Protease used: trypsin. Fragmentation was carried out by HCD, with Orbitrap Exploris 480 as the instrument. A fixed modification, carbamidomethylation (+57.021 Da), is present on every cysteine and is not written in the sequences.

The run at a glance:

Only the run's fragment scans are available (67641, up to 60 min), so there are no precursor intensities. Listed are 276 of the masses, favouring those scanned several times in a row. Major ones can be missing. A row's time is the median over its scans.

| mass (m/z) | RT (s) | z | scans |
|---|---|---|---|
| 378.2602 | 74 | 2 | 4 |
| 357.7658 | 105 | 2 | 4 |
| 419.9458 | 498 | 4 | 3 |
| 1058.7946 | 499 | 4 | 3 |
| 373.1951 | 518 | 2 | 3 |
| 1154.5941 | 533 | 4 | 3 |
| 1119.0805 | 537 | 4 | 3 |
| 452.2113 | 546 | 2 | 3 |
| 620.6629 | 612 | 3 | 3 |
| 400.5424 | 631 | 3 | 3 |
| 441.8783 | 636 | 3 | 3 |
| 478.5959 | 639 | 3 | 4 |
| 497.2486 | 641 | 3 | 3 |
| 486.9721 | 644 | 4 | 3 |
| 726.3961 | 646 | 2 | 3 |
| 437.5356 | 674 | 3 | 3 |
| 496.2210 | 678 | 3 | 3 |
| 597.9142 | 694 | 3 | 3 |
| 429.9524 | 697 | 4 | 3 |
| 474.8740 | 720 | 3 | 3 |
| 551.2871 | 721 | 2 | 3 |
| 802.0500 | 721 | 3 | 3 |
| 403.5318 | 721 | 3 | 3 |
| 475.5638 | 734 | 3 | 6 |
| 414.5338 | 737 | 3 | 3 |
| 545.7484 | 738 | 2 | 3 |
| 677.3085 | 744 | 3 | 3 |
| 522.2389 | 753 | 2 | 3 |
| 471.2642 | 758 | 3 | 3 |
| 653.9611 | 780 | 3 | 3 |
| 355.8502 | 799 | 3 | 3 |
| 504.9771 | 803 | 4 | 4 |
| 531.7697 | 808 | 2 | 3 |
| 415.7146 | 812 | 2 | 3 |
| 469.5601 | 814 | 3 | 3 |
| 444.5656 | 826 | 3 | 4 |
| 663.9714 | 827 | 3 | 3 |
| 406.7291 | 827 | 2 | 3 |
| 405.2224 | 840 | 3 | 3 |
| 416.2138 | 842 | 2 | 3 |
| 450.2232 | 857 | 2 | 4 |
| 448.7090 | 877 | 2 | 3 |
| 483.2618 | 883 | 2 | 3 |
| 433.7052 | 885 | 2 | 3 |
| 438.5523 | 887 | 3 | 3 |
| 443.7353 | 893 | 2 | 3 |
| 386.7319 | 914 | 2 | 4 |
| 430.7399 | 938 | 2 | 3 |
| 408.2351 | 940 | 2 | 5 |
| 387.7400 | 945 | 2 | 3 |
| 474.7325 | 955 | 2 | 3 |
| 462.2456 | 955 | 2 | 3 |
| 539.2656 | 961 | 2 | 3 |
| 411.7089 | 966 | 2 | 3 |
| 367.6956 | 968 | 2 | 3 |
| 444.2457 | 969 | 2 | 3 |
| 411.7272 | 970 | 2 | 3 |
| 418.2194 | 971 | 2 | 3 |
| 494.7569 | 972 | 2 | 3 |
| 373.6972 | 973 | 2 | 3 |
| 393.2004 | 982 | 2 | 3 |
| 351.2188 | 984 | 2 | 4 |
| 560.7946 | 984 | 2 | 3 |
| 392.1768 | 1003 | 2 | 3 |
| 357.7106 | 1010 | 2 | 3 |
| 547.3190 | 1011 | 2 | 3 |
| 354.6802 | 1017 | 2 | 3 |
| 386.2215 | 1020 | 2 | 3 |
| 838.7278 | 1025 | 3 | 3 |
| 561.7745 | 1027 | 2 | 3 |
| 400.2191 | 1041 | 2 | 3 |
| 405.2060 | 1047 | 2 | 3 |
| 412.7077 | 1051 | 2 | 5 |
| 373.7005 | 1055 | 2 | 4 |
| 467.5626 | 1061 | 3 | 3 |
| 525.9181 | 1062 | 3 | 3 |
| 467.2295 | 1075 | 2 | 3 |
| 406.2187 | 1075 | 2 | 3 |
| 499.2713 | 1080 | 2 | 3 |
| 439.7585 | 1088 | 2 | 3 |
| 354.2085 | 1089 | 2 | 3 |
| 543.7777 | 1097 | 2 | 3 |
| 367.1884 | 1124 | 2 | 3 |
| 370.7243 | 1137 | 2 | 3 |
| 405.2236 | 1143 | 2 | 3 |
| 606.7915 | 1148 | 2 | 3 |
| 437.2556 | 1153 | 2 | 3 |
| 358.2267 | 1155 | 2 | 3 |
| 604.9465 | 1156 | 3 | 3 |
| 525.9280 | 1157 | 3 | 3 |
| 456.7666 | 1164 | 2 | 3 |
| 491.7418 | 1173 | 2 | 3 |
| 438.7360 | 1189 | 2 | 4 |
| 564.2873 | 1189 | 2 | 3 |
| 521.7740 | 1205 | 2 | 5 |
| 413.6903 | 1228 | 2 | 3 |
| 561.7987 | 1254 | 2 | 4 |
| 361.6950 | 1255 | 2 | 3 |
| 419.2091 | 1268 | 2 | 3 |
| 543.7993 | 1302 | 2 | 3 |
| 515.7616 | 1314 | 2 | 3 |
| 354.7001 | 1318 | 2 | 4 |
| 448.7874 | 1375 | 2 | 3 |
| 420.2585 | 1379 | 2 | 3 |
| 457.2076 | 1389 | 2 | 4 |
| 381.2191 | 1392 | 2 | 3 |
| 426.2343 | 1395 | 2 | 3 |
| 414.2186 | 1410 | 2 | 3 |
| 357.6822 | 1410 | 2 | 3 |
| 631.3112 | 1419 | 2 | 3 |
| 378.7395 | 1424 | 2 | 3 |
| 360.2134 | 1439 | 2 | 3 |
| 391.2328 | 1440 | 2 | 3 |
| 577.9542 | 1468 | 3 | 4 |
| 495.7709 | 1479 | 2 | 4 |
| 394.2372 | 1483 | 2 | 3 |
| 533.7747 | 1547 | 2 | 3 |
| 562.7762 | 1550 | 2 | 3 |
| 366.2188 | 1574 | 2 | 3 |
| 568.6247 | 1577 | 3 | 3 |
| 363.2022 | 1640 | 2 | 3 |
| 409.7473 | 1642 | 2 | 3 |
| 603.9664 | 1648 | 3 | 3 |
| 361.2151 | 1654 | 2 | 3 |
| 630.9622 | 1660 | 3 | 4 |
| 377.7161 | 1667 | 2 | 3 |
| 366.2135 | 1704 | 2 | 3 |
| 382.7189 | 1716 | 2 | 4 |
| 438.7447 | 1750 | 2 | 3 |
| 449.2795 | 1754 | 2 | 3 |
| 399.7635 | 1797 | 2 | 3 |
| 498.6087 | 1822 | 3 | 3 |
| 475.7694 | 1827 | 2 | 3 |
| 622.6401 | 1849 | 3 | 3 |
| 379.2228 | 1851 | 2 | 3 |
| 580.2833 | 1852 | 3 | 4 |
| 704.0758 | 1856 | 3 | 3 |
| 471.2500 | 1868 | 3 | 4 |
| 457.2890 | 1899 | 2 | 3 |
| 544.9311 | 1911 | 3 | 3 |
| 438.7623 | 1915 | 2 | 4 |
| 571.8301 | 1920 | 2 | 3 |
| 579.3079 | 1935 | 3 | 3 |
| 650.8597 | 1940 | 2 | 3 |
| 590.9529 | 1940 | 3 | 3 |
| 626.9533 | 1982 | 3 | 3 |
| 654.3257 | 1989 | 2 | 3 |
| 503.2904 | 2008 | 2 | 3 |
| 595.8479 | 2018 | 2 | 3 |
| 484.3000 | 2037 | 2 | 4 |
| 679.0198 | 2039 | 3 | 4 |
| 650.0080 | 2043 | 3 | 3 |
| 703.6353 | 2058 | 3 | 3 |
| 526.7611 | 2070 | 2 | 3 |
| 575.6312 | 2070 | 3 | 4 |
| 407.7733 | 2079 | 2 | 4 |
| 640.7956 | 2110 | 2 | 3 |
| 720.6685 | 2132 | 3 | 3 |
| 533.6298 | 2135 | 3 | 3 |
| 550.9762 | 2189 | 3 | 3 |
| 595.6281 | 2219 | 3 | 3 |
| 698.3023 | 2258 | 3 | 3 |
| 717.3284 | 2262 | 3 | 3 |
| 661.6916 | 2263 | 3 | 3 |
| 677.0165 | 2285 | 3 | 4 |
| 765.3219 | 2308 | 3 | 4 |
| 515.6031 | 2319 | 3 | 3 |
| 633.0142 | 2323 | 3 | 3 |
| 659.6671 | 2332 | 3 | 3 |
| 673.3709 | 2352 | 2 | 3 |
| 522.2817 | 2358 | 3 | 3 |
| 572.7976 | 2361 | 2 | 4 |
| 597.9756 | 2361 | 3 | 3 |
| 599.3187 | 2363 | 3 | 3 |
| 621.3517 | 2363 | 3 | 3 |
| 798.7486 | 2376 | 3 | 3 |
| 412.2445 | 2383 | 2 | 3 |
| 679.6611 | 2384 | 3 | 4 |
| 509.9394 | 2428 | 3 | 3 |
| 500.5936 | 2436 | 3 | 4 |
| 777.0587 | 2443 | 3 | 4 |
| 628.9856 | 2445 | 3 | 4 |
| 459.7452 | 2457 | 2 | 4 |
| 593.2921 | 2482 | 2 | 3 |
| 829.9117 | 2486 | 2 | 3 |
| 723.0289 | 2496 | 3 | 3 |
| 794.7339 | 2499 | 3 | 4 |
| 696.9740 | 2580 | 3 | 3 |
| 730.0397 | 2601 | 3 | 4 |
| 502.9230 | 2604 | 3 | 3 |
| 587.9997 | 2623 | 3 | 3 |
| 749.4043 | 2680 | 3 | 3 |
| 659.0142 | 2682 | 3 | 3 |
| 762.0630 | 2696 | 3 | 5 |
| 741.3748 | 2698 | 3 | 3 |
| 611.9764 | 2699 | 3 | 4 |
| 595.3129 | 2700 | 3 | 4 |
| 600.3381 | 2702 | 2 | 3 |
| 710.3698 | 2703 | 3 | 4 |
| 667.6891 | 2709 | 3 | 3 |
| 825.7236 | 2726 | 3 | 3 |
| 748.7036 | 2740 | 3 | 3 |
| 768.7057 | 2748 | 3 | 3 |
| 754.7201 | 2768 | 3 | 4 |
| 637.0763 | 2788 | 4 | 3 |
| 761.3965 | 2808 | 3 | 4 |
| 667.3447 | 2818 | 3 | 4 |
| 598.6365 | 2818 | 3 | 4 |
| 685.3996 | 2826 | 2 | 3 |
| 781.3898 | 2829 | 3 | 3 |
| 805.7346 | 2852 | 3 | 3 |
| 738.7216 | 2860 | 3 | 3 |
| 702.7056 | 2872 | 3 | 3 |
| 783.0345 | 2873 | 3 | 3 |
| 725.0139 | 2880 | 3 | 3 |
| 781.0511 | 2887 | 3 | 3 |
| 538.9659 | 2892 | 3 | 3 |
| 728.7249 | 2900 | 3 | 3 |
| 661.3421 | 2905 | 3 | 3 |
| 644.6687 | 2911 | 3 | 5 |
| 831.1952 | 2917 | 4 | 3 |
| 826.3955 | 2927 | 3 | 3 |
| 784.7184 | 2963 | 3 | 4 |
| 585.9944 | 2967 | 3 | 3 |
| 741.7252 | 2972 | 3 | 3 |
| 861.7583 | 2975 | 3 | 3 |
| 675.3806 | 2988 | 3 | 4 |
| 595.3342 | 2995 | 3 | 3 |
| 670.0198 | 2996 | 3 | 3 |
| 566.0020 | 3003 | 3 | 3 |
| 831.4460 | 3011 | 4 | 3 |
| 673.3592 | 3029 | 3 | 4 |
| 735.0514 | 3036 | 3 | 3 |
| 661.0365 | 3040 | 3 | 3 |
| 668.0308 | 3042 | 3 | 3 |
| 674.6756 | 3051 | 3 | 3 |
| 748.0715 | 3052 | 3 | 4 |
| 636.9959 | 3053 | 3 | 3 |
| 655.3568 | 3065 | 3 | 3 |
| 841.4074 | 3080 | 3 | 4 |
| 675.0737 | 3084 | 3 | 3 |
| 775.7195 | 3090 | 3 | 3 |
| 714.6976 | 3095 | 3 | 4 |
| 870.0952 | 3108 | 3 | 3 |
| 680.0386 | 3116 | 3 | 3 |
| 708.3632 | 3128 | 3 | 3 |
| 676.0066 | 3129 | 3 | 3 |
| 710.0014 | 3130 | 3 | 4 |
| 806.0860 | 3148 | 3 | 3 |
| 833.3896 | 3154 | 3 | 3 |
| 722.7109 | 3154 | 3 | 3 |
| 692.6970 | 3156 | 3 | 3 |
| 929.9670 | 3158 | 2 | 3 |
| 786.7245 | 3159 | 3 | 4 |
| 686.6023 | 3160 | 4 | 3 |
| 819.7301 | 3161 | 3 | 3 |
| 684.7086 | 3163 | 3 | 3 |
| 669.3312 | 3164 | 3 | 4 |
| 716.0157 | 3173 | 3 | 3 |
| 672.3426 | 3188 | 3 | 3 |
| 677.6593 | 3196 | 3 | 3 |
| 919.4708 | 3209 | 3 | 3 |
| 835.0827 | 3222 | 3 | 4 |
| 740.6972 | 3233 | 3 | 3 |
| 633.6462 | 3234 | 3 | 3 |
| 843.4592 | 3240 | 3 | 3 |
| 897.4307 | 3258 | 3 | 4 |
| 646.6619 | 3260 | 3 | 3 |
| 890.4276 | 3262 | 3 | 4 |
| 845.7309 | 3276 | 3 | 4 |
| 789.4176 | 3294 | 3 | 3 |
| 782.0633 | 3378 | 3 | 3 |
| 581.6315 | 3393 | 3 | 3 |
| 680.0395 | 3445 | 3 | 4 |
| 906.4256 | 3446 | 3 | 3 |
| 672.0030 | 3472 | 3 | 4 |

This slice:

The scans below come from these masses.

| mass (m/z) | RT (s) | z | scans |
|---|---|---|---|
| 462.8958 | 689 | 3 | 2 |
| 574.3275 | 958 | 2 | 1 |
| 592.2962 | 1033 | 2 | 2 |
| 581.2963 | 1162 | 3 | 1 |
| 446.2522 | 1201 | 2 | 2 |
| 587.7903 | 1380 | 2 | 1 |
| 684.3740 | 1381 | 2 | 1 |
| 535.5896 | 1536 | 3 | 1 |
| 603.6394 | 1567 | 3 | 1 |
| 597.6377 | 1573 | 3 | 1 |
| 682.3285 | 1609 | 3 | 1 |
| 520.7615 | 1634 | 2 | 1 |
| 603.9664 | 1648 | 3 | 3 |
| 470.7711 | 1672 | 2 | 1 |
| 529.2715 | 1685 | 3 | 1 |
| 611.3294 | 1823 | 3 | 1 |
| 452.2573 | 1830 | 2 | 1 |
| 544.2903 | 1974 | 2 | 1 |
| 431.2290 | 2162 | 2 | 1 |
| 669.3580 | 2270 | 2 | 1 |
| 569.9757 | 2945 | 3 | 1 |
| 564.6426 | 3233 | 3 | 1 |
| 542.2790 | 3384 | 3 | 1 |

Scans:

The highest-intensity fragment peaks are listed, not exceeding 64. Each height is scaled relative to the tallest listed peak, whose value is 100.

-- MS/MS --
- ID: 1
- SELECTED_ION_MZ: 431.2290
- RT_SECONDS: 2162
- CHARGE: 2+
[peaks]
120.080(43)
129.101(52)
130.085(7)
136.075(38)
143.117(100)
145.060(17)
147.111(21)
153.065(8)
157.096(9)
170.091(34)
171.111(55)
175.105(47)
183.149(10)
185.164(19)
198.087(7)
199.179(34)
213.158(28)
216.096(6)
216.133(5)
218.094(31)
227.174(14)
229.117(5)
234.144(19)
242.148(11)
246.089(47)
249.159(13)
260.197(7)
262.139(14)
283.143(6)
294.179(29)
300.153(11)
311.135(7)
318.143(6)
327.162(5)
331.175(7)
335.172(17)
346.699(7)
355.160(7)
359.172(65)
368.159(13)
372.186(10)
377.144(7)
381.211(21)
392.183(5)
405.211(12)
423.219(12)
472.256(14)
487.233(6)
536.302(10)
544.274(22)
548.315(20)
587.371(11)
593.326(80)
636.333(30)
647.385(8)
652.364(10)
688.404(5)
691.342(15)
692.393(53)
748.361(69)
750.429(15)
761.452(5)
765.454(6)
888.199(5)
Peak annotations: 147.111 [y1] | 234.144 [y2] | 381.211 [y3] | 544.274 [y4] | 691.342 [y5] | 748.361 [y6] | 171.111 [b2] | 129.101 [y1-H2O] | 130.085 [y1-NH3] | 216.133 [y2-H2O] | 143.117 [a2] | 368.159 [int. GFY] | 120.080 [immonium F] | 136.075 [immonium Y]
Peptide call: IGFYFSK
Assignment confidence: confident, 99%

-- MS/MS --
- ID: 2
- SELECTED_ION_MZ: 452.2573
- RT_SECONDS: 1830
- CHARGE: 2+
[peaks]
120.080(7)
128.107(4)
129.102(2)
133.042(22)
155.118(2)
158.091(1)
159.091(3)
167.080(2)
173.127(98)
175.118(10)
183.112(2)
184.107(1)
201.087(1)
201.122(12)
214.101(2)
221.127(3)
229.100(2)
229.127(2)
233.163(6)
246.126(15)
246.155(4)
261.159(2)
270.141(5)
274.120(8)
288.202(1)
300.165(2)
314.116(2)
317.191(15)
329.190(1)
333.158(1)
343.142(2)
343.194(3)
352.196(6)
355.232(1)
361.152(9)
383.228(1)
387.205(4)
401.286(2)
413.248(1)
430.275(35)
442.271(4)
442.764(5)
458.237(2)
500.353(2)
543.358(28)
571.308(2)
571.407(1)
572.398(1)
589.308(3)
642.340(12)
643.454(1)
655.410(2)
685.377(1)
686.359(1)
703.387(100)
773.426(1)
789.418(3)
Peak annotations: 175.118 [y1] | 246.155 [y2] | 317.191 [y3] | 430.275 [y4] | 543.358 [y5] | 703.387 [y6] | 352.196 [y6++] | 201.122 [b2] | 361.152 [b3] | 158.091 [y1-NH3] | 229.127 [y2-NH3] | 300.165 [y3-NH3] | 413.248 [y4-NH3] | 686.359 [y6-NH3] | 183.112 [b2-H2O] | 343.142 [b3-H2O] | 173.127 [a2] | 333.158 [a3] | 246.126 [int. IC-CO] | 274.120 [int. IC] | 387.205 [int. ICL] | 458.237 [int. CLLA] | 133.042 [immonium C(cam)]
Peptide call: SICLLAAR
Assignment confidence: confident, 99%

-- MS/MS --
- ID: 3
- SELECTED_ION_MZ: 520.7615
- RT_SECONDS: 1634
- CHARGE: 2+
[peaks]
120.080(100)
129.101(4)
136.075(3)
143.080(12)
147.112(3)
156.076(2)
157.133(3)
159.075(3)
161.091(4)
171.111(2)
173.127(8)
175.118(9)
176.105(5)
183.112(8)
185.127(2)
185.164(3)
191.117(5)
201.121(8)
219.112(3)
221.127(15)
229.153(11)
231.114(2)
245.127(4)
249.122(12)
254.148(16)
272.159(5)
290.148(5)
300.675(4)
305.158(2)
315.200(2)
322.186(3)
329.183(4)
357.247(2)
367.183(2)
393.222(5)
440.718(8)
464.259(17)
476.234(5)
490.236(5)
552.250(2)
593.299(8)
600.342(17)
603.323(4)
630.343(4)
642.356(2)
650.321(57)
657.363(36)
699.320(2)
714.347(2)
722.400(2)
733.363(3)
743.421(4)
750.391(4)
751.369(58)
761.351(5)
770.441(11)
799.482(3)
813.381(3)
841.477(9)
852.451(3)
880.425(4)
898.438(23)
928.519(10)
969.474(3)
Peak annotations: 175.118 [y1] | 322.186 [y2] | 393.222 [y3] | 464.259 [y4] | 593.299 [y5] | 650.321 [y6] | 751.369 [y7] | 898.438 [y8] | 969.474 [y9] | 143.080 [b2] | 290.148 [b3] | 305.158 [y2-NH3] | 733.363 [y7-H2O] | 367.183 [y7-H2O++] | 880.425 [y8-H2O] | 440.718 [y8-H2O++] | 476.234 [y9-H2O++] | 159.075 [int. TG] | 191.117 [int. AF-CO] | 219.112 [int. AF] | 221.127 [int. FT-CO] | 231.114 [int. FT-H2O] | 249.122 [int. FT] | 120.080 [immonium F]
Peptide call: AAFTGEAAFR
Assignment confidence: confident, 99%

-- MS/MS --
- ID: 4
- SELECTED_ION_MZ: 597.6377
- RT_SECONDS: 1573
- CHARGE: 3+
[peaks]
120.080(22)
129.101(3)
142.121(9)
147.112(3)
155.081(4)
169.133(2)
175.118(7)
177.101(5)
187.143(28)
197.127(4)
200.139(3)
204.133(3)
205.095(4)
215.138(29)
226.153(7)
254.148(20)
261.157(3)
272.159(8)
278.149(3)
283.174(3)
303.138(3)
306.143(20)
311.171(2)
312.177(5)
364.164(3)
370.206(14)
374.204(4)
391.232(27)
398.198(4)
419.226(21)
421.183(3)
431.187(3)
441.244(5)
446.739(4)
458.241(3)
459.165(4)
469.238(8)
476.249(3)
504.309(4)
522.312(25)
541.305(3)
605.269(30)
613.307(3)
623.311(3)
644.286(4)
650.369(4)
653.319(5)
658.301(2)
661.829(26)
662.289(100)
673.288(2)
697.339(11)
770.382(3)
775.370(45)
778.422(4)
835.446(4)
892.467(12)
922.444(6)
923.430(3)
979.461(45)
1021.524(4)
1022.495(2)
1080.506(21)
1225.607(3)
Peak annotations: 175.118 [y1] | 312.177 [y2] | 522.312 [y4] | 650.369 [y5] | 778.422 [y6] | 835.446 [y7] | 892.467 [y8] | 446.739 [y8++] | 1021.524 [y9] | 1225.607 [y11] | 613.307 [y11++] | 661.829 [y12++] | 697.339 [y13++] | 398.198 [b5] | 469.238 [b6] | 623.311 [b8] | 770.382 [b9] | 653.319 [y12-NH3++] | 370.206 [a5] | 441.244 [a6] | 254.148 [int. GT[Dehydrated]I] | 311.171 [int. GGT[Dehydrated]I] | 431.187 [int. PGFE] | 120.080 [immonium F]
Peptide call: SGGT[Dehydrated]IAPGFEGGQQPLHR
Assignment confidence: tentative, 55%
Alternative assignments: S[Dehydrated]GGTIAPGFEGGQQPLHR (doubtful, 30%); another sequence or form (doubtful, 15%)
The peaks do not settle the modification site.

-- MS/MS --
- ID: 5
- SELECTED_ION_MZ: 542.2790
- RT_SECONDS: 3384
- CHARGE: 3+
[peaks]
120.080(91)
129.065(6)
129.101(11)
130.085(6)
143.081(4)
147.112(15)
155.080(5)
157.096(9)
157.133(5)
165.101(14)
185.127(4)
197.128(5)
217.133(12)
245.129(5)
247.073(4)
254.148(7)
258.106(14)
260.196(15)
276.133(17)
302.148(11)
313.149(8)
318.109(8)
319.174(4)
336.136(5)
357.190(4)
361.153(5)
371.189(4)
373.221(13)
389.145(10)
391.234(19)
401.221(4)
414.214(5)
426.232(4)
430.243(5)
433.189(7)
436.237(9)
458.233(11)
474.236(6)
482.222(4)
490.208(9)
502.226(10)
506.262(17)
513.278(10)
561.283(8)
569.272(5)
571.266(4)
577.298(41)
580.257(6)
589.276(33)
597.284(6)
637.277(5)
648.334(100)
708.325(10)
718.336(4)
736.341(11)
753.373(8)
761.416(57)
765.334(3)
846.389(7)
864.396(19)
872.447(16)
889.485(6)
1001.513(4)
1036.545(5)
Peak annotations: 147.112 [y1] | 260.196 [y2] | 391.234 [y3] | 506.262 [y4] | 577.298 [y5] | 648.334 [y6] | 761.416 [y7] | 889.485 [y8] | 1036.545 [y9] | 157.096 [b2] | 254.148 [b3] | 458.233 [b5] | 589.276 [b6] | 736.341 [b7] | 864.396 [b8] | 130.085 [y1-NH3] | 373.221 [y3-H2O] | 872.447 [y8-NH3] | 436.237 [y8-H2O++] | 571.266 [b6-H2O] | 718.336 [b7-H2O] | 846.389 [b8-H2O] | 129.101 [a2] | 430.243 [a5] | 561.283 [a6] | 143.081 [int. AA] | 155.080 [int. GP] | 157.133 [int. IA-CO] | 185.127 [int. IA] | 245.129 [int. ML] | 247.073 [int. DM] | 258.106 [int. AAD] | 276.133 [int. FQ] | 302.148 [int. GPF] | 318.109 [int. ADM] | 336.136 [int. FGM] | 371.189 [int. IAAD] | 389.145 [int. AADM] | 433.189 [int. PFGM] | 580.257 [int. PFGMF] | 120.080 [immonium F]
Peptide call: VGPFGMFQIAADMLK
Assignment confidence: confident, 99%

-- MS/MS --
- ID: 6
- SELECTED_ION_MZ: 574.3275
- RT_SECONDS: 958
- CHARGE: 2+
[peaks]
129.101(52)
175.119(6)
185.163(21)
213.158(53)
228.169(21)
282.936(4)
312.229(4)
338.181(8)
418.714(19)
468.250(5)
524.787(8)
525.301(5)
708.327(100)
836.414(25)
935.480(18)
Peak annotations: 175.119 [y1] | 338.181 [y2] | 708.327 [y6] | 836.414 [y7] | 418.714 [y7++] | 935.480 [y8] | 468.250 [y8++] | 524.787 [y9++] | 213.158 [b2] | 312.229 [b3] | 185.163 [a2] | 228.169 [int. VK]
Peptide call: VLVKPSGEYR
Assignment confidence: confident, 99%

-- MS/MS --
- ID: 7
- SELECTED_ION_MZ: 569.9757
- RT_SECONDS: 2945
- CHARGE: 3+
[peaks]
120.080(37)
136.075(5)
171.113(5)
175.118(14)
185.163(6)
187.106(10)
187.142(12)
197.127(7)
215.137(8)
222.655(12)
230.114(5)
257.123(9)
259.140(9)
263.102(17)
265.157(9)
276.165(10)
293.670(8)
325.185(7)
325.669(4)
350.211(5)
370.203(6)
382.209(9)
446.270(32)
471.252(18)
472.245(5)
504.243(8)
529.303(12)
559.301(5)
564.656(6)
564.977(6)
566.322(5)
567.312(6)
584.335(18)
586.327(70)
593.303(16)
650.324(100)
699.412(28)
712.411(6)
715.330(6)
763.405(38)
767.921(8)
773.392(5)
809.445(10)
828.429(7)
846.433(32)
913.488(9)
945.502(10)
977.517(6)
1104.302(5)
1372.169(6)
Peak annotations: 175.118 [y1] | 276.165 [y2] | 446.270 [y4] | 593.303 [y5] | 650.324 [y6] | 325.669 [y6++] | 763.405 [y7] | 382.209 [y7++] | 977.517 [y9] | 215.137 [b2] | 471.252 [b4] | 584.335 [b5] | 846.433 [b7] | 945.502 [b8] | 259.140 [y2-NH3] | 529.303 [y5-CH4SO] | 586.327 [y6-CH4SO] | 293.670 [y6-CH4SO++] | 699.412 [y7-CH4SO] | 350.211 [y7-CH4SO++] | 197.127 [b2-H2O] | 325.185 [b3-H2O] | 566.322 [b5-H2O] | 567.312 [b5-NH3] | 828.429 [b7-H2O] | 187.142 [a2] | 171.113 [int. LG] | 230.114 [int. TQ] | 257.123 [int. QQ] | 263.102 [int. FD] | 504.243 [int. QLFD] | 120.080 [immonium F]
Peptide call: LTQQLFDVLGM[Oxidation]AVTR
Assignment confidence: confident, 99%

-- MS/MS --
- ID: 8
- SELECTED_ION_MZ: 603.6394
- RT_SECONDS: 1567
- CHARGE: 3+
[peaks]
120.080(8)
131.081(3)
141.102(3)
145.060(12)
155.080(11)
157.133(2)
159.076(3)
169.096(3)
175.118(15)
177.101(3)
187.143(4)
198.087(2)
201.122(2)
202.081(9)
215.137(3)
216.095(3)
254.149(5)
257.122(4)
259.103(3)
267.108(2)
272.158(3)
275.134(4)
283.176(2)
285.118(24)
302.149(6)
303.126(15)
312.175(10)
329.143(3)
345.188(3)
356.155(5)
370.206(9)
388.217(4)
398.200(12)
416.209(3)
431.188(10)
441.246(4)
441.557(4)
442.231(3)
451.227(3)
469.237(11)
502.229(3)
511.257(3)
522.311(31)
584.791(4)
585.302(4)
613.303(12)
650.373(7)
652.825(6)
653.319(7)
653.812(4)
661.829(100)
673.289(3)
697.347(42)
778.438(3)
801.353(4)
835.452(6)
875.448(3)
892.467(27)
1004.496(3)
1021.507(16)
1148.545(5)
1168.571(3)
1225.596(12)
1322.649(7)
Peak annotations: 175.118 [y1] | 312.175 [y2] | 522.311 [y4] | 650.373 [y5] | 835.452 [y7] | 892.467 [y8] | 1021.507 [y9] | 511.257 [y9++] | 1168.571 [y10] | 584.791 [y10++] | 1225.596 [y11] | 613.303 [y11++] | 1322.649 [y12] | 661.829 [y12++] | 697.347 [y13++] | 145.060 [b2] | 202.081 [b3] | 303.126 [b4] | 416.209 [b5] | 875.448 [y8-NH3] | 652.825 [y12-H2O++] | 653.319 [y12-NH3++] | 285.118 [b4-H2O] | 398.200 [b5-H2O] | 469.237 [b6-H2O] | 275.134 [a4] | 388.217 [a5] | 131.081 [int. GT-CO] | 141.102 [int. AP-CO] | 155.080 [int. PG] | 159.076 [int. GT] | 169.096 [int. AP] | 187.143 [int. TI-CO] | 198.087 [int. GGT-H2O] | 215.137 [int. TI] | 216.095 [int. GGT] | 254.149 [int. GTI-H2O] | 257.122 [int. QQ] | 272.158 [int. GTI] | 302.149 [int. PGF] | 431.188 [int. PGFE] | 120.080 [immonium F]
Peptide call: SGGTIAPGFEGGQQPLHR
Assignment confidence: confident, 99%

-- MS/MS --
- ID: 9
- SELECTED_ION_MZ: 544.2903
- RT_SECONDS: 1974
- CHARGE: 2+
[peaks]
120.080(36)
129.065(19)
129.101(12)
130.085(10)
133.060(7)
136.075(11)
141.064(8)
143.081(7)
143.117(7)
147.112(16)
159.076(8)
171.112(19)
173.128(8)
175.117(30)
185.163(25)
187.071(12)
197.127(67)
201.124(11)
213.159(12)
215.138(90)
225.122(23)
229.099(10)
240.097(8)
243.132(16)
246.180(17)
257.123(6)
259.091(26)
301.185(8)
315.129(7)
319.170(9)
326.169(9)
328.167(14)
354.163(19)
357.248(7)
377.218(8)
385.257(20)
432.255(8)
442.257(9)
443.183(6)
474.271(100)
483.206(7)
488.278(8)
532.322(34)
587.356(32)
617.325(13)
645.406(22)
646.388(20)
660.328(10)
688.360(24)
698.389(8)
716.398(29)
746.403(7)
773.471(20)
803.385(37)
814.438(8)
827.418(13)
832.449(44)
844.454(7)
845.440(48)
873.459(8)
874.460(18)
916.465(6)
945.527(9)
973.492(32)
Peak annotations: 147.112 [y1] | 246.180 [y2] | 377.218 [y3] | 474.271 [y4] | 587.356 [y5] | 716.398 [y6] | 845.440 [y7] | 243.132 [b2] | 129.101 [y1-H2O] | 130.085 [y1-NH3] | 698.389 [y6-H2O] | 225.122 [b2-H2O] | 354.163 [b3-H2O] | 483.206 [b4-H2O] | 215.138 [a2] | 328.167 [int. PMV]
Peptide call: EIEELPMVK
Assignment confidence: confident, 99%
Another precursor seems to contribute: ADQQIFPIR, charge 2, m/z 544.30; its peaks: 175.117 [y1] | 187.071 [b2] | 315.129 [b3] | 385.257 [y3] | 443.183 [b4] | 532.322 [y4] | 645.406 [y5]

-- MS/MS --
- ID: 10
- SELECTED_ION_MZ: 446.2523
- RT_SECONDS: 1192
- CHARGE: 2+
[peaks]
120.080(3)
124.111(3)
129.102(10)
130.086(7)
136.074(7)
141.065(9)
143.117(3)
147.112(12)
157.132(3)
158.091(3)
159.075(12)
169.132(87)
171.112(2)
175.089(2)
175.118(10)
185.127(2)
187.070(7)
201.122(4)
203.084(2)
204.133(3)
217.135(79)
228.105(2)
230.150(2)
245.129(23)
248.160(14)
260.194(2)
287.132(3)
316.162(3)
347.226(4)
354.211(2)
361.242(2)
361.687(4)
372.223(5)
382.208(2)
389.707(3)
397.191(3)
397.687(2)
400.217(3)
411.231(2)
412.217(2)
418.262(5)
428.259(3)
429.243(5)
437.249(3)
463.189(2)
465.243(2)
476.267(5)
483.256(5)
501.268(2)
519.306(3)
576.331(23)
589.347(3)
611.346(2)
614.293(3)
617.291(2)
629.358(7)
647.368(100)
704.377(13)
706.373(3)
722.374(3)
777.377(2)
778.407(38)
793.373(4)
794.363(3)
Peak annotations: 147.112 [y1] | 248.160 [y2] | 361.242 [y3] | 418.262 [y4] | 519.306 [y5] | 576.331 [y6] | 647.368 [y7] | 778.407 [y8] | 389.707 [y8++] | 245.129 [b2] | 129.102 [y1-H2O] | 130.086 [y1-NH3] | 230.150 [y2-H2O] | 201.122 [y4-NH3++] | 629.358 [y7-H2O] | 217.135 [a2] | 141.065 [int. GT-H2O] | 143.117 [int. GL-CO] | 159.075 [int. GT] | 171.112 [int. GL] | 175.089 [int. MA-CO] | 203.084 [int. MA] | 287.132 [int. AGTG]
Peptide call: LMAGTGLTK
Assignment confidence: confident, 99%

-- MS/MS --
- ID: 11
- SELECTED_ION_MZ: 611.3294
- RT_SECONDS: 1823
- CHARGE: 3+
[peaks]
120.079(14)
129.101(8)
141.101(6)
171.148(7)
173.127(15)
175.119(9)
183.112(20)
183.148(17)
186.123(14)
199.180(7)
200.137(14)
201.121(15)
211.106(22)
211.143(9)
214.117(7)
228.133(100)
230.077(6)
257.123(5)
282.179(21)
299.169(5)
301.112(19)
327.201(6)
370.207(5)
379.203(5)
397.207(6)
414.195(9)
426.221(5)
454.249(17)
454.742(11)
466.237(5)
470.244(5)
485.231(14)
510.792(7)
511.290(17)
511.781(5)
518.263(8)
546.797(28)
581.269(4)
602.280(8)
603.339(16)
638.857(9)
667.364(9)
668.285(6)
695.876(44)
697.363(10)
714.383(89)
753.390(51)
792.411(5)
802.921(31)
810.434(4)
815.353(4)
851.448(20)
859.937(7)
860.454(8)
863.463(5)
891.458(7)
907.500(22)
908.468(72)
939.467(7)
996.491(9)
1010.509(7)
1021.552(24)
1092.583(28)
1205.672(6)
Peak annotations: 175.119 [y1] | 518.263 [y6] | 714.383 [y8] | 851.448 [y9] | 426.221 [y9++] | 908.468 [y10] | 454.742 [y10++] | 1021.552 [y11] | 1092.583 [y12] | 546.797 [y12++] | 1205.672 [y13] | 603.339 [y13++] | 638.857 [y14++] | 667.364 [y15++] | 695.876 [y16++] | 753.390 [y17++] | 802.921 [y18++] | 859.937 [y19++] | 228.133 [b2] | 327.201 [b3] | 697.363 [y8-NH3] | 891.458 [y10-NH3] | 211.106 [b2-NH3] | 907.500 [b10-NH3] | 200.137 [a2] | 186.123 [int. NV-CO] | 214.117 [int. NV] | 230.077 [int. DGG] | 299.169 [int. GGAI] | 301.112 [int. DGGA]
Peptide call: LNVDGGAIALGHPVGASGAR
Assignment confidence: confident, 99%

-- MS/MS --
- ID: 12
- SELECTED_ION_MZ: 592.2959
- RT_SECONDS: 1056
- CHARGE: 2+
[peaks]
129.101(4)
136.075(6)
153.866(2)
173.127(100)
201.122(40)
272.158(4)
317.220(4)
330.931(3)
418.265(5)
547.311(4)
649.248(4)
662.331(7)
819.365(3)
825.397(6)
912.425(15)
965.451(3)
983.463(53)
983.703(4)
Peak annotations: 317.220 [y3] | 418.265 [y4] | 547.311 [y5] | 662.331 [y6] | 825.397 [y7] | 912.425 [y8] | 983.463 [y9] | 201.122 [b2] | 272.158 [b3] | 129.101 [y1-H2O] | 965.451 [y9-H2O] | 173.127 [a2] | 136.075 [immonium Y]
Peptide call: TVASYDETVAK
Assignment confidence: confident, 99%

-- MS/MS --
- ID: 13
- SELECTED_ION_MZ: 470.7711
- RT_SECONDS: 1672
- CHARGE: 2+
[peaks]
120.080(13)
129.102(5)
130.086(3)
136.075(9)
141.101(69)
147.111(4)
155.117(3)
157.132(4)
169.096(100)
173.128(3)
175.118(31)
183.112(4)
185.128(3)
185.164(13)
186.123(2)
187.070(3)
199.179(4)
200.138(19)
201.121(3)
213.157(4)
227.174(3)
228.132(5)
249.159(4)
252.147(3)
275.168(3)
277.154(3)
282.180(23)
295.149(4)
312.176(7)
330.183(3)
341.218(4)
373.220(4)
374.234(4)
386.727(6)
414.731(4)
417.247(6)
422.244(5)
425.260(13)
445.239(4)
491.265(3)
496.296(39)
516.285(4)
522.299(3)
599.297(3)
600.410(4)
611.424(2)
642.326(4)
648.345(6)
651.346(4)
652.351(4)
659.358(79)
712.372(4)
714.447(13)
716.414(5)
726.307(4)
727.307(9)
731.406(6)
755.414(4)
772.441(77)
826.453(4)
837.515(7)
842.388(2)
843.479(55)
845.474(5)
Peak annotations: 175.118 [y1] | 312.176 [y2] | 425.260 [y3] | 496.296 [y4] | 659.358 [y5] | 330.183 [y5++] | 772.441 [y6] | 386.727 [y6++] | 843.479 [y7] | 422.244 [y7++] | 169.096 [b2] | 282.180 [b3] | 445.239 [b4] | 295.149 [y2-NH3] | 642.326 [y5-NH3] | 755.414 [y6-NH3] | 826.453 [y7-NH3] | 141.101 [a2] | 417.247 [a4] | 157.132 [int. AL-CO] | 185.128 [int. AL] | 249.159 [int. LY-CO] | 277.154 [int. LY] | 136.075 [immonium Y]
Peptide call: PALYALHR
Assignment confidence: confident, 99%

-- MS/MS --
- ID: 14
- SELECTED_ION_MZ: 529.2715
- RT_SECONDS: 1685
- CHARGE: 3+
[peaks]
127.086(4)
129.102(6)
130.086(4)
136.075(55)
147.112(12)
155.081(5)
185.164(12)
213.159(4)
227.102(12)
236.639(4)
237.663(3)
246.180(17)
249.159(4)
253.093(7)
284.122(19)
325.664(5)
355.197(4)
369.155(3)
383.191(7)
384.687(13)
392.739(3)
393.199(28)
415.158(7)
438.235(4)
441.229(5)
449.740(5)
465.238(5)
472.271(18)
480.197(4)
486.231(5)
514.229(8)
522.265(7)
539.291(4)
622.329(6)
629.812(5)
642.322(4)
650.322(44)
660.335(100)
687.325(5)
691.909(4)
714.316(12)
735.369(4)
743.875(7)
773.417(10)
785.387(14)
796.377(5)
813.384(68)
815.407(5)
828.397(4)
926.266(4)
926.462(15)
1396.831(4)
Peak annotations: 147.112 [y1] | 246.180 [y2] | 472.271 [y4] | 236.639 [y4++] | 660.335 [y6] | 773.417 [y7] | 629.812 [y11++] | 687.325 [y12++] | 213.159 [b2] | 813.384 [b7] | 926.462 [b8] | 129.102 [y1-H2O] | 130.086 [y1-NH3] | 642.322 [y6-H2O] | 185.164 [a2] | 785.387 [a7] | 127.086 [int. GP-CO] | 155.081 [int. GP] | 227.102 [int. PE] | 284.122 [int. GPE] | 383.191 [int. GPEV] | 415.158 [int. MGPE]
Peptide call: VLDH[Oxidation]GQFIMGPEVK
Assignment confidence: confident, 98%

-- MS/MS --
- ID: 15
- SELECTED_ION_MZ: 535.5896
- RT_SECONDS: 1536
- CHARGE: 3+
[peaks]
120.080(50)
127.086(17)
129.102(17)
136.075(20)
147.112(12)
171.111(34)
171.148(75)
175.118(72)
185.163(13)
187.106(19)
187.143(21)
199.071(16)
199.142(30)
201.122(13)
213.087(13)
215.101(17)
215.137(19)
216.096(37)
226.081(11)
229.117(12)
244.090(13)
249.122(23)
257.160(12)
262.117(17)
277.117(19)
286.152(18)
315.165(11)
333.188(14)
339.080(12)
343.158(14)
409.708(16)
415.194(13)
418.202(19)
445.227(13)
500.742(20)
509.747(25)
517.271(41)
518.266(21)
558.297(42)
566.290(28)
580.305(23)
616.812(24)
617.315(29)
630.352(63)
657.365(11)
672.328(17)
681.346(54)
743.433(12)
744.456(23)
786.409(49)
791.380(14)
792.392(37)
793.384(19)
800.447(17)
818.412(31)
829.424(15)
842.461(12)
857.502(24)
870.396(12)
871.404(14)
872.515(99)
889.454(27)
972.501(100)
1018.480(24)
Peak annotations: 175.118 [y1] | 580.305 [y4] | 681.346 [y5] | 818.412 [y6] | 409.708 [y6++] | 889.454 [y7] | 445.227 [y7++] | 1018.480 [y8] | 509.747 [y8++] | 566.290 [y9++] | 616.812 [y10++] | 244.090 [b2] | 286.152 [y2-H2O] | 500.742 [y8-H2O++] | 672.328 [y11-H2O++] | 226.081 [b2-H2O] | 216.096 [a2] | 136.075 [immonium Y] | 617.315 [y10++ isotope]
Peptide call: NEETLQ[Deamidated]AHTYLER
Assignment confidence: confident, 99%

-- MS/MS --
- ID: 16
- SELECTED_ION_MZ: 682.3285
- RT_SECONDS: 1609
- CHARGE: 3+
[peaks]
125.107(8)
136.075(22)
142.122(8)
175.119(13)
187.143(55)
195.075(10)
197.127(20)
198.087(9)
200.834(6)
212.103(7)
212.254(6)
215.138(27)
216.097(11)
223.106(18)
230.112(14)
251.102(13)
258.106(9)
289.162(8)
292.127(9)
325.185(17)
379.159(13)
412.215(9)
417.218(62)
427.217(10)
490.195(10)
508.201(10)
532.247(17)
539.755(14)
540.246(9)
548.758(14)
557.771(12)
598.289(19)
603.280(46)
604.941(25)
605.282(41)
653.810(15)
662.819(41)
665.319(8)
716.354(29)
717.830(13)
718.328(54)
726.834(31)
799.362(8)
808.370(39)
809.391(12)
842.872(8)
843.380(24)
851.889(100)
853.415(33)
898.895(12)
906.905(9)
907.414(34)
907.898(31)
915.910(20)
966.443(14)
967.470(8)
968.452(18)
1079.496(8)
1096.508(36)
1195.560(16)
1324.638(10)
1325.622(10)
Peak annotations: 175.119 [y1] | 289.162 [y2] | 417.218 [y4] | 532.247 [y5] | 603.280 [y6] | 716.354 [y7] | 853.415 [y8] | 427.217 [y8++] | 968.452 [y9] | 1096.508 [y10] | 548.758 [y10++] | 1195.560 [y11] | 598.289 [y11++] | 1324.638 [y12] | 662.819 [y12++] | 726.834 [y13++] | 808.370 [y14++] | 851.889 [y15++] | 915.910 [y16++] | 966.443 [y17++] | 215.138 [b2] | 665.319 [b11++] | 843.380 [b15++] | 1079.496 [y10-NH3] | 539.755 [y10-H2O++] | 540.246 [y10-NH3++] | 653.810 [y12-H2O++] | 717.830 [y13-H2O++] | 718.328 [y13-NH3++] | 799.362 [y14-H2O++] | 842.872 [y15-H2O++] | 906.905 [y16-H2O++] | 907.414 [y16-NH3++] | 197.127 [b2-H2O] | 325.185 [b3-H2O] | 412.215 [b4-H2O] | 187.143 [a2] | 198.087 [int. QS-H2O] | 212.103 [int. TQ-H2O] | 216.097 [int. QS] | 223.106 [int. SY-CO] | 230.112 [int. TQ] | 251.102 [int. SY] | 258.106 [int. QE] | 292.127 [int. YQ] | 379.159 [int. QSY] | 508.201 [int. SYQE] | 136.075 [immonium Y]
Peptide call: LTQSYQEVQDHLADGANR
Assignment confidence: confident, 99%

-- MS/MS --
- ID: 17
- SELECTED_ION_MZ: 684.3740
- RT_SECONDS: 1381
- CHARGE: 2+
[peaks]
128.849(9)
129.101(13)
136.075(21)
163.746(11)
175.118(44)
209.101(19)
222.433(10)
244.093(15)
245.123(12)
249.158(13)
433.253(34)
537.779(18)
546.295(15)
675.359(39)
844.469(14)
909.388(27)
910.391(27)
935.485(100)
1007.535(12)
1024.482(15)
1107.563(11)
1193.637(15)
Peak annotations: 175.118 [y1] | 935.485 [y9] | 546.295 [y10++] | 433.253 [b3] | 844.469 [b8] | 1007.535 [b9] | 1193.637 [b11] | 245.123 [y2-NH3] | 537.779 [y10-NH3++] | 249.158 [a2] | 675.359 [precursor-H2O++] | 136.075 [immonium Y]
Peptide call: LYRPGSVAYVSR
Assignment confidence: leaning, 80%
Alternative assignments: another sequence or form (doubtful, 20%)

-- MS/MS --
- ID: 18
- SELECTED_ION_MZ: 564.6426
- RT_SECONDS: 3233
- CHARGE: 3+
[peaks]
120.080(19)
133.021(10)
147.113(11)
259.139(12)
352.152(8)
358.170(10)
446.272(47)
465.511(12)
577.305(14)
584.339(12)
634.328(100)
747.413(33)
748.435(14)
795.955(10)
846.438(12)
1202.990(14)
Against scan 7, this peptide measures about 16.00 Da lighter. Shared peaks include scan 7's b5, b7 and y4. Shifted by that mass: that scan's y5 to 577.305, y6 to 634.328, y7 to 747.413.
Peak annotations: 446.272 [y4] | 577.305 [y5] | 634.328 [y6] | 747.413 [y7] | 584.339 [b5] | 846.438 [b7] | 259.139 [y2-NH3] | 358.170 [int. TQQ] | 120.080 [immonium F]
Peptide call: LTQQLFDVLGMAVTR
Assignment confidence: fairly confident, 90%

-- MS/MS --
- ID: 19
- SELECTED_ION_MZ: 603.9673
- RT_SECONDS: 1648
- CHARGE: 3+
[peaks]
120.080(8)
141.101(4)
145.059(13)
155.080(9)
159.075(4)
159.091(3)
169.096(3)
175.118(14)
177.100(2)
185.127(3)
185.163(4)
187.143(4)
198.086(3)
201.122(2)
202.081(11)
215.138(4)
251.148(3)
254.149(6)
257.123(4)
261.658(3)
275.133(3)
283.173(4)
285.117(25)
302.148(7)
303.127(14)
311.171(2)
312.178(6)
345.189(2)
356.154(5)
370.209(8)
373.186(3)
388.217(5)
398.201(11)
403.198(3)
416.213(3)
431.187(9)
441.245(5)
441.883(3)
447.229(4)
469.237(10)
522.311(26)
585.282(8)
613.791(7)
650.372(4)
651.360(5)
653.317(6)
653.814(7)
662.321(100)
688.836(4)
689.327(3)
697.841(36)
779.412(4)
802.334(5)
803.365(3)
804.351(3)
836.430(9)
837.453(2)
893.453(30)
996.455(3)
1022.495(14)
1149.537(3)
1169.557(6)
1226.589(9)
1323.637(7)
Against scan 8, this peptide measures about 0.98 Da heavier. Recurring here: scan 8's b2, b3, b4, b5, y1, y2, y4 and y5. Shifted by that mass, divided by the ion's charge: that scan's y7 to 836.430, y8 to 893.453, y9 to 1022.495, y10 to 1169.557, y10++ to 585.282.
Peak annotations: 175.118 [y1] | 312.178 [y2] | 522.311 [y4] | 261.658 [y4++] | 650.372 [y5] | 779.412 [y6] | 836.430 [y7] | 893.453 [y8] | 447.229 [y8++] | 1022.495 [y9] | 1169.557 [y10] | 585.282 [y10++] | 1226.589 [y11] | 613.791 [y11++] | 1323.637 [y12] | 662.321 [y12++] | 697.841 [y13++] | 145.059 [b2] | 202.081 [b3] | 303.127 [b4] | 416.213 [b5] | 653.317 [y12-H2O++] | 653.814 [y12-NH3++] | 688.836 [y13-H2O++] | 689.327 [y13-NH3++] | 285.117 [b4-H2O] | 398.201 [b5-H2O] | 469.237 [b6-H2O] | 275.133 [a4] | 388.217 [a5] | 141.101 [int. AP-CO] | 155.080 [int. PG] | 159.075 [int. GT] | 169.096 [int. AP] | 185.127 [int. IA] | 187.143 [int. TI-CO] | 215.138 [int. TI] | 251.148 [int. LH] | 302.148 [int. PGF] | 373.186 [int. APGF] | 431.187 [int. PGFE] | 120.080 [immonium F]
Peptide call: SGGTIAPGFEGGQ[Deamidated]QPLHR
Assignment confidence: tentative, 60%
Alternative assignments: SGGTIAPGFEGGQQ[Deamidated]PLHR (tentative, 40%)
The peaks do not settle the modification site.

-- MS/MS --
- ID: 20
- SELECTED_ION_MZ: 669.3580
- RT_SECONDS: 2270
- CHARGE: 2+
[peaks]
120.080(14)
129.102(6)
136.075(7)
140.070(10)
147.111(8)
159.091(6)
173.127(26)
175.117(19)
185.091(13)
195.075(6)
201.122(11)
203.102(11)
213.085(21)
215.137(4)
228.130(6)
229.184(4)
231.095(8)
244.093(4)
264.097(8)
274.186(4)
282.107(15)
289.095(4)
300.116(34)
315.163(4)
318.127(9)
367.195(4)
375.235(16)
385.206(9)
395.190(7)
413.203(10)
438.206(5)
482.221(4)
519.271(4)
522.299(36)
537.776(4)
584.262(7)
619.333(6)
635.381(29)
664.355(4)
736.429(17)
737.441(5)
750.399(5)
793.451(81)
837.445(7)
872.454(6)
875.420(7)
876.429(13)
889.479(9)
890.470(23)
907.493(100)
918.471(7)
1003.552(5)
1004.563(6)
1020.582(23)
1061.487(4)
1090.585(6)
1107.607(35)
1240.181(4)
Peak annotations: 175.117 [y1] | 274.186 [y2] | 375.235 [y3] | 522.299 [y4] | 635.381 [y5] | 736.429 [y6] | 793.451 [y7] | 907.493 [y8] | 1020.582 [y9] | 1107.607 [y10] | 231.095 [b2] | 318.127 [b3] | 889.479 [y8-H2O] | 890.470 [y8-NH3] | 1003.552 [y9-NH3] | 1090.585 [y10-NH3] | 213.085 [b2-H2O] | 300.116 [b3-H2O] | 413.203 [b4-H2O] | 584.262 [b6-H2O] | 203.102 [a2] | 173.127 [int. SL-CO] | 201.122 [int. SL] | 215.137 [int. TI] | 315.163 [int. SLN] | 120.080 [immonium F] | 1004.563 [y9-NH3 isotope]
Peptide call: ETSLNGTIFTVR
Assignment confidence: confident, 99%

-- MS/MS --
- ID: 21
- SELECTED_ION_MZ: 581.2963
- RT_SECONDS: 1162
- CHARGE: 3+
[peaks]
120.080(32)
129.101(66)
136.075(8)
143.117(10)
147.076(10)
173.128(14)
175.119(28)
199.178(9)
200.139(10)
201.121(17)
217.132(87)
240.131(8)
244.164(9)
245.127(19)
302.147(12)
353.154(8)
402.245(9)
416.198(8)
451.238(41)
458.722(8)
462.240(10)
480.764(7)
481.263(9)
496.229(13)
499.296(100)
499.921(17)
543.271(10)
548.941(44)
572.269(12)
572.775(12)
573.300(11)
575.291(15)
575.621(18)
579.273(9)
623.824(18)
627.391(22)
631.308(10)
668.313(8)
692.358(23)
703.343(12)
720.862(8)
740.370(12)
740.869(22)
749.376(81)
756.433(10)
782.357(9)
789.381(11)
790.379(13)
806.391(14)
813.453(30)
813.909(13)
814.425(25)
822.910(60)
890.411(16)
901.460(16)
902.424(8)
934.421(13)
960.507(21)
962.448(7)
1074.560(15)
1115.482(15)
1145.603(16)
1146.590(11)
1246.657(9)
Peak annotations: 175.119 [y1] | 402.245 [y3] | 499.296 [y4] | 627.391 [y5] | 756.433 [y6] | 813.453 [y7] | 960.507 [y8] | 480.764 [y8++] | 1074.560 [y9] | 1145.603 [y10] | 573.300 [y10++] | 1246.657 [y11] | 623.824 [y11++] | 692.358 [y12++] | 720.862 [y13++] | 749.376 [y14++] | 499.921 [y14+++] | 822.910 [y15++] | 548.941 [y15+++] | 245.127 [b2] | 302.147 [b3] | 496.229 [b5] | 668.313 [b7] | 782.357 [b8] | 1115.482 [b11] | 740.370 [y14-H2O++] | 740.869 [y14-NH3++] | 813.909 [y15-H2O++] | 579.273 [b6-H2O] | 217.132 [a2] | 575.291 [precursor-H2O+++] | 575.621 [precursor-NH3+++] | 353.154 [int. GGHT] | 120.080 [immonium F] | 481.263 [y8++ isotope]
Peptide call: PFGGHTANFGEKPVQR
Assignment confidence: confident, 99%

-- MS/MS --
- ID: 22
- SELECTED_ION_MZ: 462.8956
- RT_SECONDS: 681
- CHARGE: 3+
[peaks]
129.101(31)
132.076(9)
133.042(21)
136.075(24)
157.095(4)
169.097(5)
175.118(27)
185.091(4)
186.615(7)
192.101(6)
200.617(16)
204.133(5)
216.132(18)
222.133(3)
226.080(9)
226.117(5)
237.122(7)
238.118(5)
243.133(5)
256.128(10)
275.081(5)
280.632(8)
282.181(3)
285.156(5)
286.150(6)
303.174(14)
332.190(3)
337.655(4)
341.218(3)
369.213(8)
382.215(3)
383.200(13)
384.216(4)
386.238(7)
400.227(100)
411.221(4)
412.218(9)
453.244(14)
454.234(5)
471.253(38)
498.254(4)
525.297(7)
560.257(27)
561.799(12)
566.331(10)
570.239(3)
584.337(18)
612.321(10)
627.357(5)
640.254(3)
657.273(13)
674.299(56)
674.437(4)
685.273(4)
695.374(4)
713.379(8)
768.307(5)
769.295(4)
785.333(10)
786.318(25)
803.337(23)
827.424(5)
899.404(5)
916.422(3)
Peak annotations: 175.118 [y1] | 303.174 [y2] | 400.227 [y3] | 200.617 [y3++] | 560.257 [y4] | 280.632 [y4++] | 674.299 [y5] | 337.655 [y5++] | 803.337 [y6] | 916.422 [y7] | 216.132 [b2] | 471.253 [b5] | 584.337 [b6] | 713.379 [b7] | 827.424 [b8] | 286.150 [y2-NH3] | 382.215 [y3-H2O] | 383.200 [y3-NH3] | 657.273 [y5-NH3] | 785.333 [y6-H2O] | 786.318 [y6-NH3] | 899.404 [y7-NH3] | 285.156 [b3-H2O] | 192.101 [b4-NH3++] | 453.244 [b5-H2O] | 454.234 [b5-NH3] | 566.331 [b6-H2O] | 695.374 [b7-H2O] | 157.095 [int. SP-CO] | 169.097 [int. PA] | 185.091 [int. SP] | 226.117 [int. PQ] | 238.118 [int. SPA-H2O] | 243.133 [int. LE] | 256.128 [int. SPA] | 275.081 [int. NC] | 282.181 [int. PAL] | 369.213 [int. SPAL] | 411.221 [int. PALE] | 133.042 [immonium C(cam)]
Peptide call: SKSPALENCPQR
Assignment confidence: fairly confident, 90%

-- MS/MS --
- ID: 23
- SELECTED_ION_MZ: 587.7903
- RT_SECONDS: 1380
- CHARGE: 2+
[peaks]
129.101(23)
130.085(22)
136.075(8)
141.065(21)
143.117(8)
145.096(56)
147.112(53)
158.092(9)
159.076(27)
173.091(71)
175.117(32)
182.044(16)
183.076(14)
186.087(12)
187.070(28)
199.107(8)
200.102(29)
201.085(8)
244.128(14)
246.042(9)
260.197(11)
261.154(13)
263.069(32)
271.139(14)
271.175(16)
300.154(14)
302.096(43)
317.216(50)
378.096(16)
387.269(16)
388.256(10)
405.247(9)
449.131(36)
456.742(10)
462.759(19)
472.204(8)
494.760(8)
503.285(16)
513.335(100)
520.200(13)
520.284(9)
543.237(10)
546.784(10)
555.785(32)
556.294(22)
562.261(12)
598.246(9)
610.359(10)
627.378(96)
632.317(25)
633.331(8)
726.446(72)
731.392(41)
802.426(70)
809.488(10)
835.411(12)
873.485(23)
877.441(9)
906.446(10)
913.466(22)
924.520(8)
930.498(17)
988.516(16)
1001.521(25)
Peak annotations: 147.112 [y1] | 260.197 [y2] | 317.216 [y3] | 513.335 [y5] | 627.378 [y6] | 726.446 [y7] | 873.485 [y8] | 988.516 [y9] | 494.760 [y9++] | 187.070 [b2] | 302.096 [b3] | 449.131 [b4] | 129.101 [y1-H2O] | 130.085 [y1-NH3] | 610.359 [y6-NH3] | 809.488 [y8-CH4SO] | 462.759 [y9-CH4SO++] | 598.246 [b6-CH4SO] | 159.076 [a2] | 378.096 [int. DDM[Oxidation]]
Peptide call: ADDM[Oxidation]VNPVGLK
Assignment confidence: confident, 99%

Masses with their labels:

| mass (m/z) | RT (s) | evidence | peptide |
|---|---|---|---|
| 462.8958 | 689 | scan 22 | SKSPALENCPQR |
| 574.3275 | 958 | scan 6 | VLVKPSGEYR |
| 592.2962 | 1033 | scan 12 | TVASYDETVAK |
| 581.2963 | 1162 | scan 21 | PFGGHTANFGEKPVQR |
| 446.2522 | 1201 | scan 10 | LMAGTGLTK |
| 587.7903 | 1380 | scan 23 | ADDM[Oxidation]VNPVGLK |
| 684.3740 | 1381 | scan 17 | LYRPGSVAYVSR (uncertain) |
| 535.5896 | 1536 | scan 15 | NEETLQ[Deamidated]AHTYLER |
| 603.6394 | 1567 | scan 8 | SGGTIAPGFEGGQQPLHR |
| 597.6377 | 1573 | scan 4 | SGGT[Dehydrated]IAPGFEGGQQPLHR (site uncertain) |
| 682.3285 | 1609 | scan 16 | LTQSYQEVQDHLADGANR |
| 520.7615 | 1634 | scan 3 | AAFTGEAAFR |
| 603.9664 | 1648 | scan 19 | SGGTIAPGFEGGQ[Deamidated]QPLHR (site uncertain) |
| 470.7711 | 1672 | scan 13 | PALYALHR |
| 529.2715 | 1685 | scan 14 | VLDH[Oxidation]GQFIMGPEVK |
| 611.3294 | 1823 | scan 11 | LNVDGGAIALGHPVGASGAR |
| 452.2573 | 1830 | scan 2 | SICLLAAR |
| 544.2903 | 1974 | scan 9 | EIEELPMVK |
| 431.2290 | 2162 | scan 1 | IGFYFSK |
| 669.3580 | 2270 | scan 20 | ETSLNGTIFTVR |
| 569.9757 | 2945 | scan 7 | LTQQLFDVLGM[Oxidation]AVTR |
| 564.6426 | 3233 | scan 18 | LTQQLFDVLGMAVTR |
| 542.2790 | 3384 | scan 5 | VGPFGMFQIAADMLK |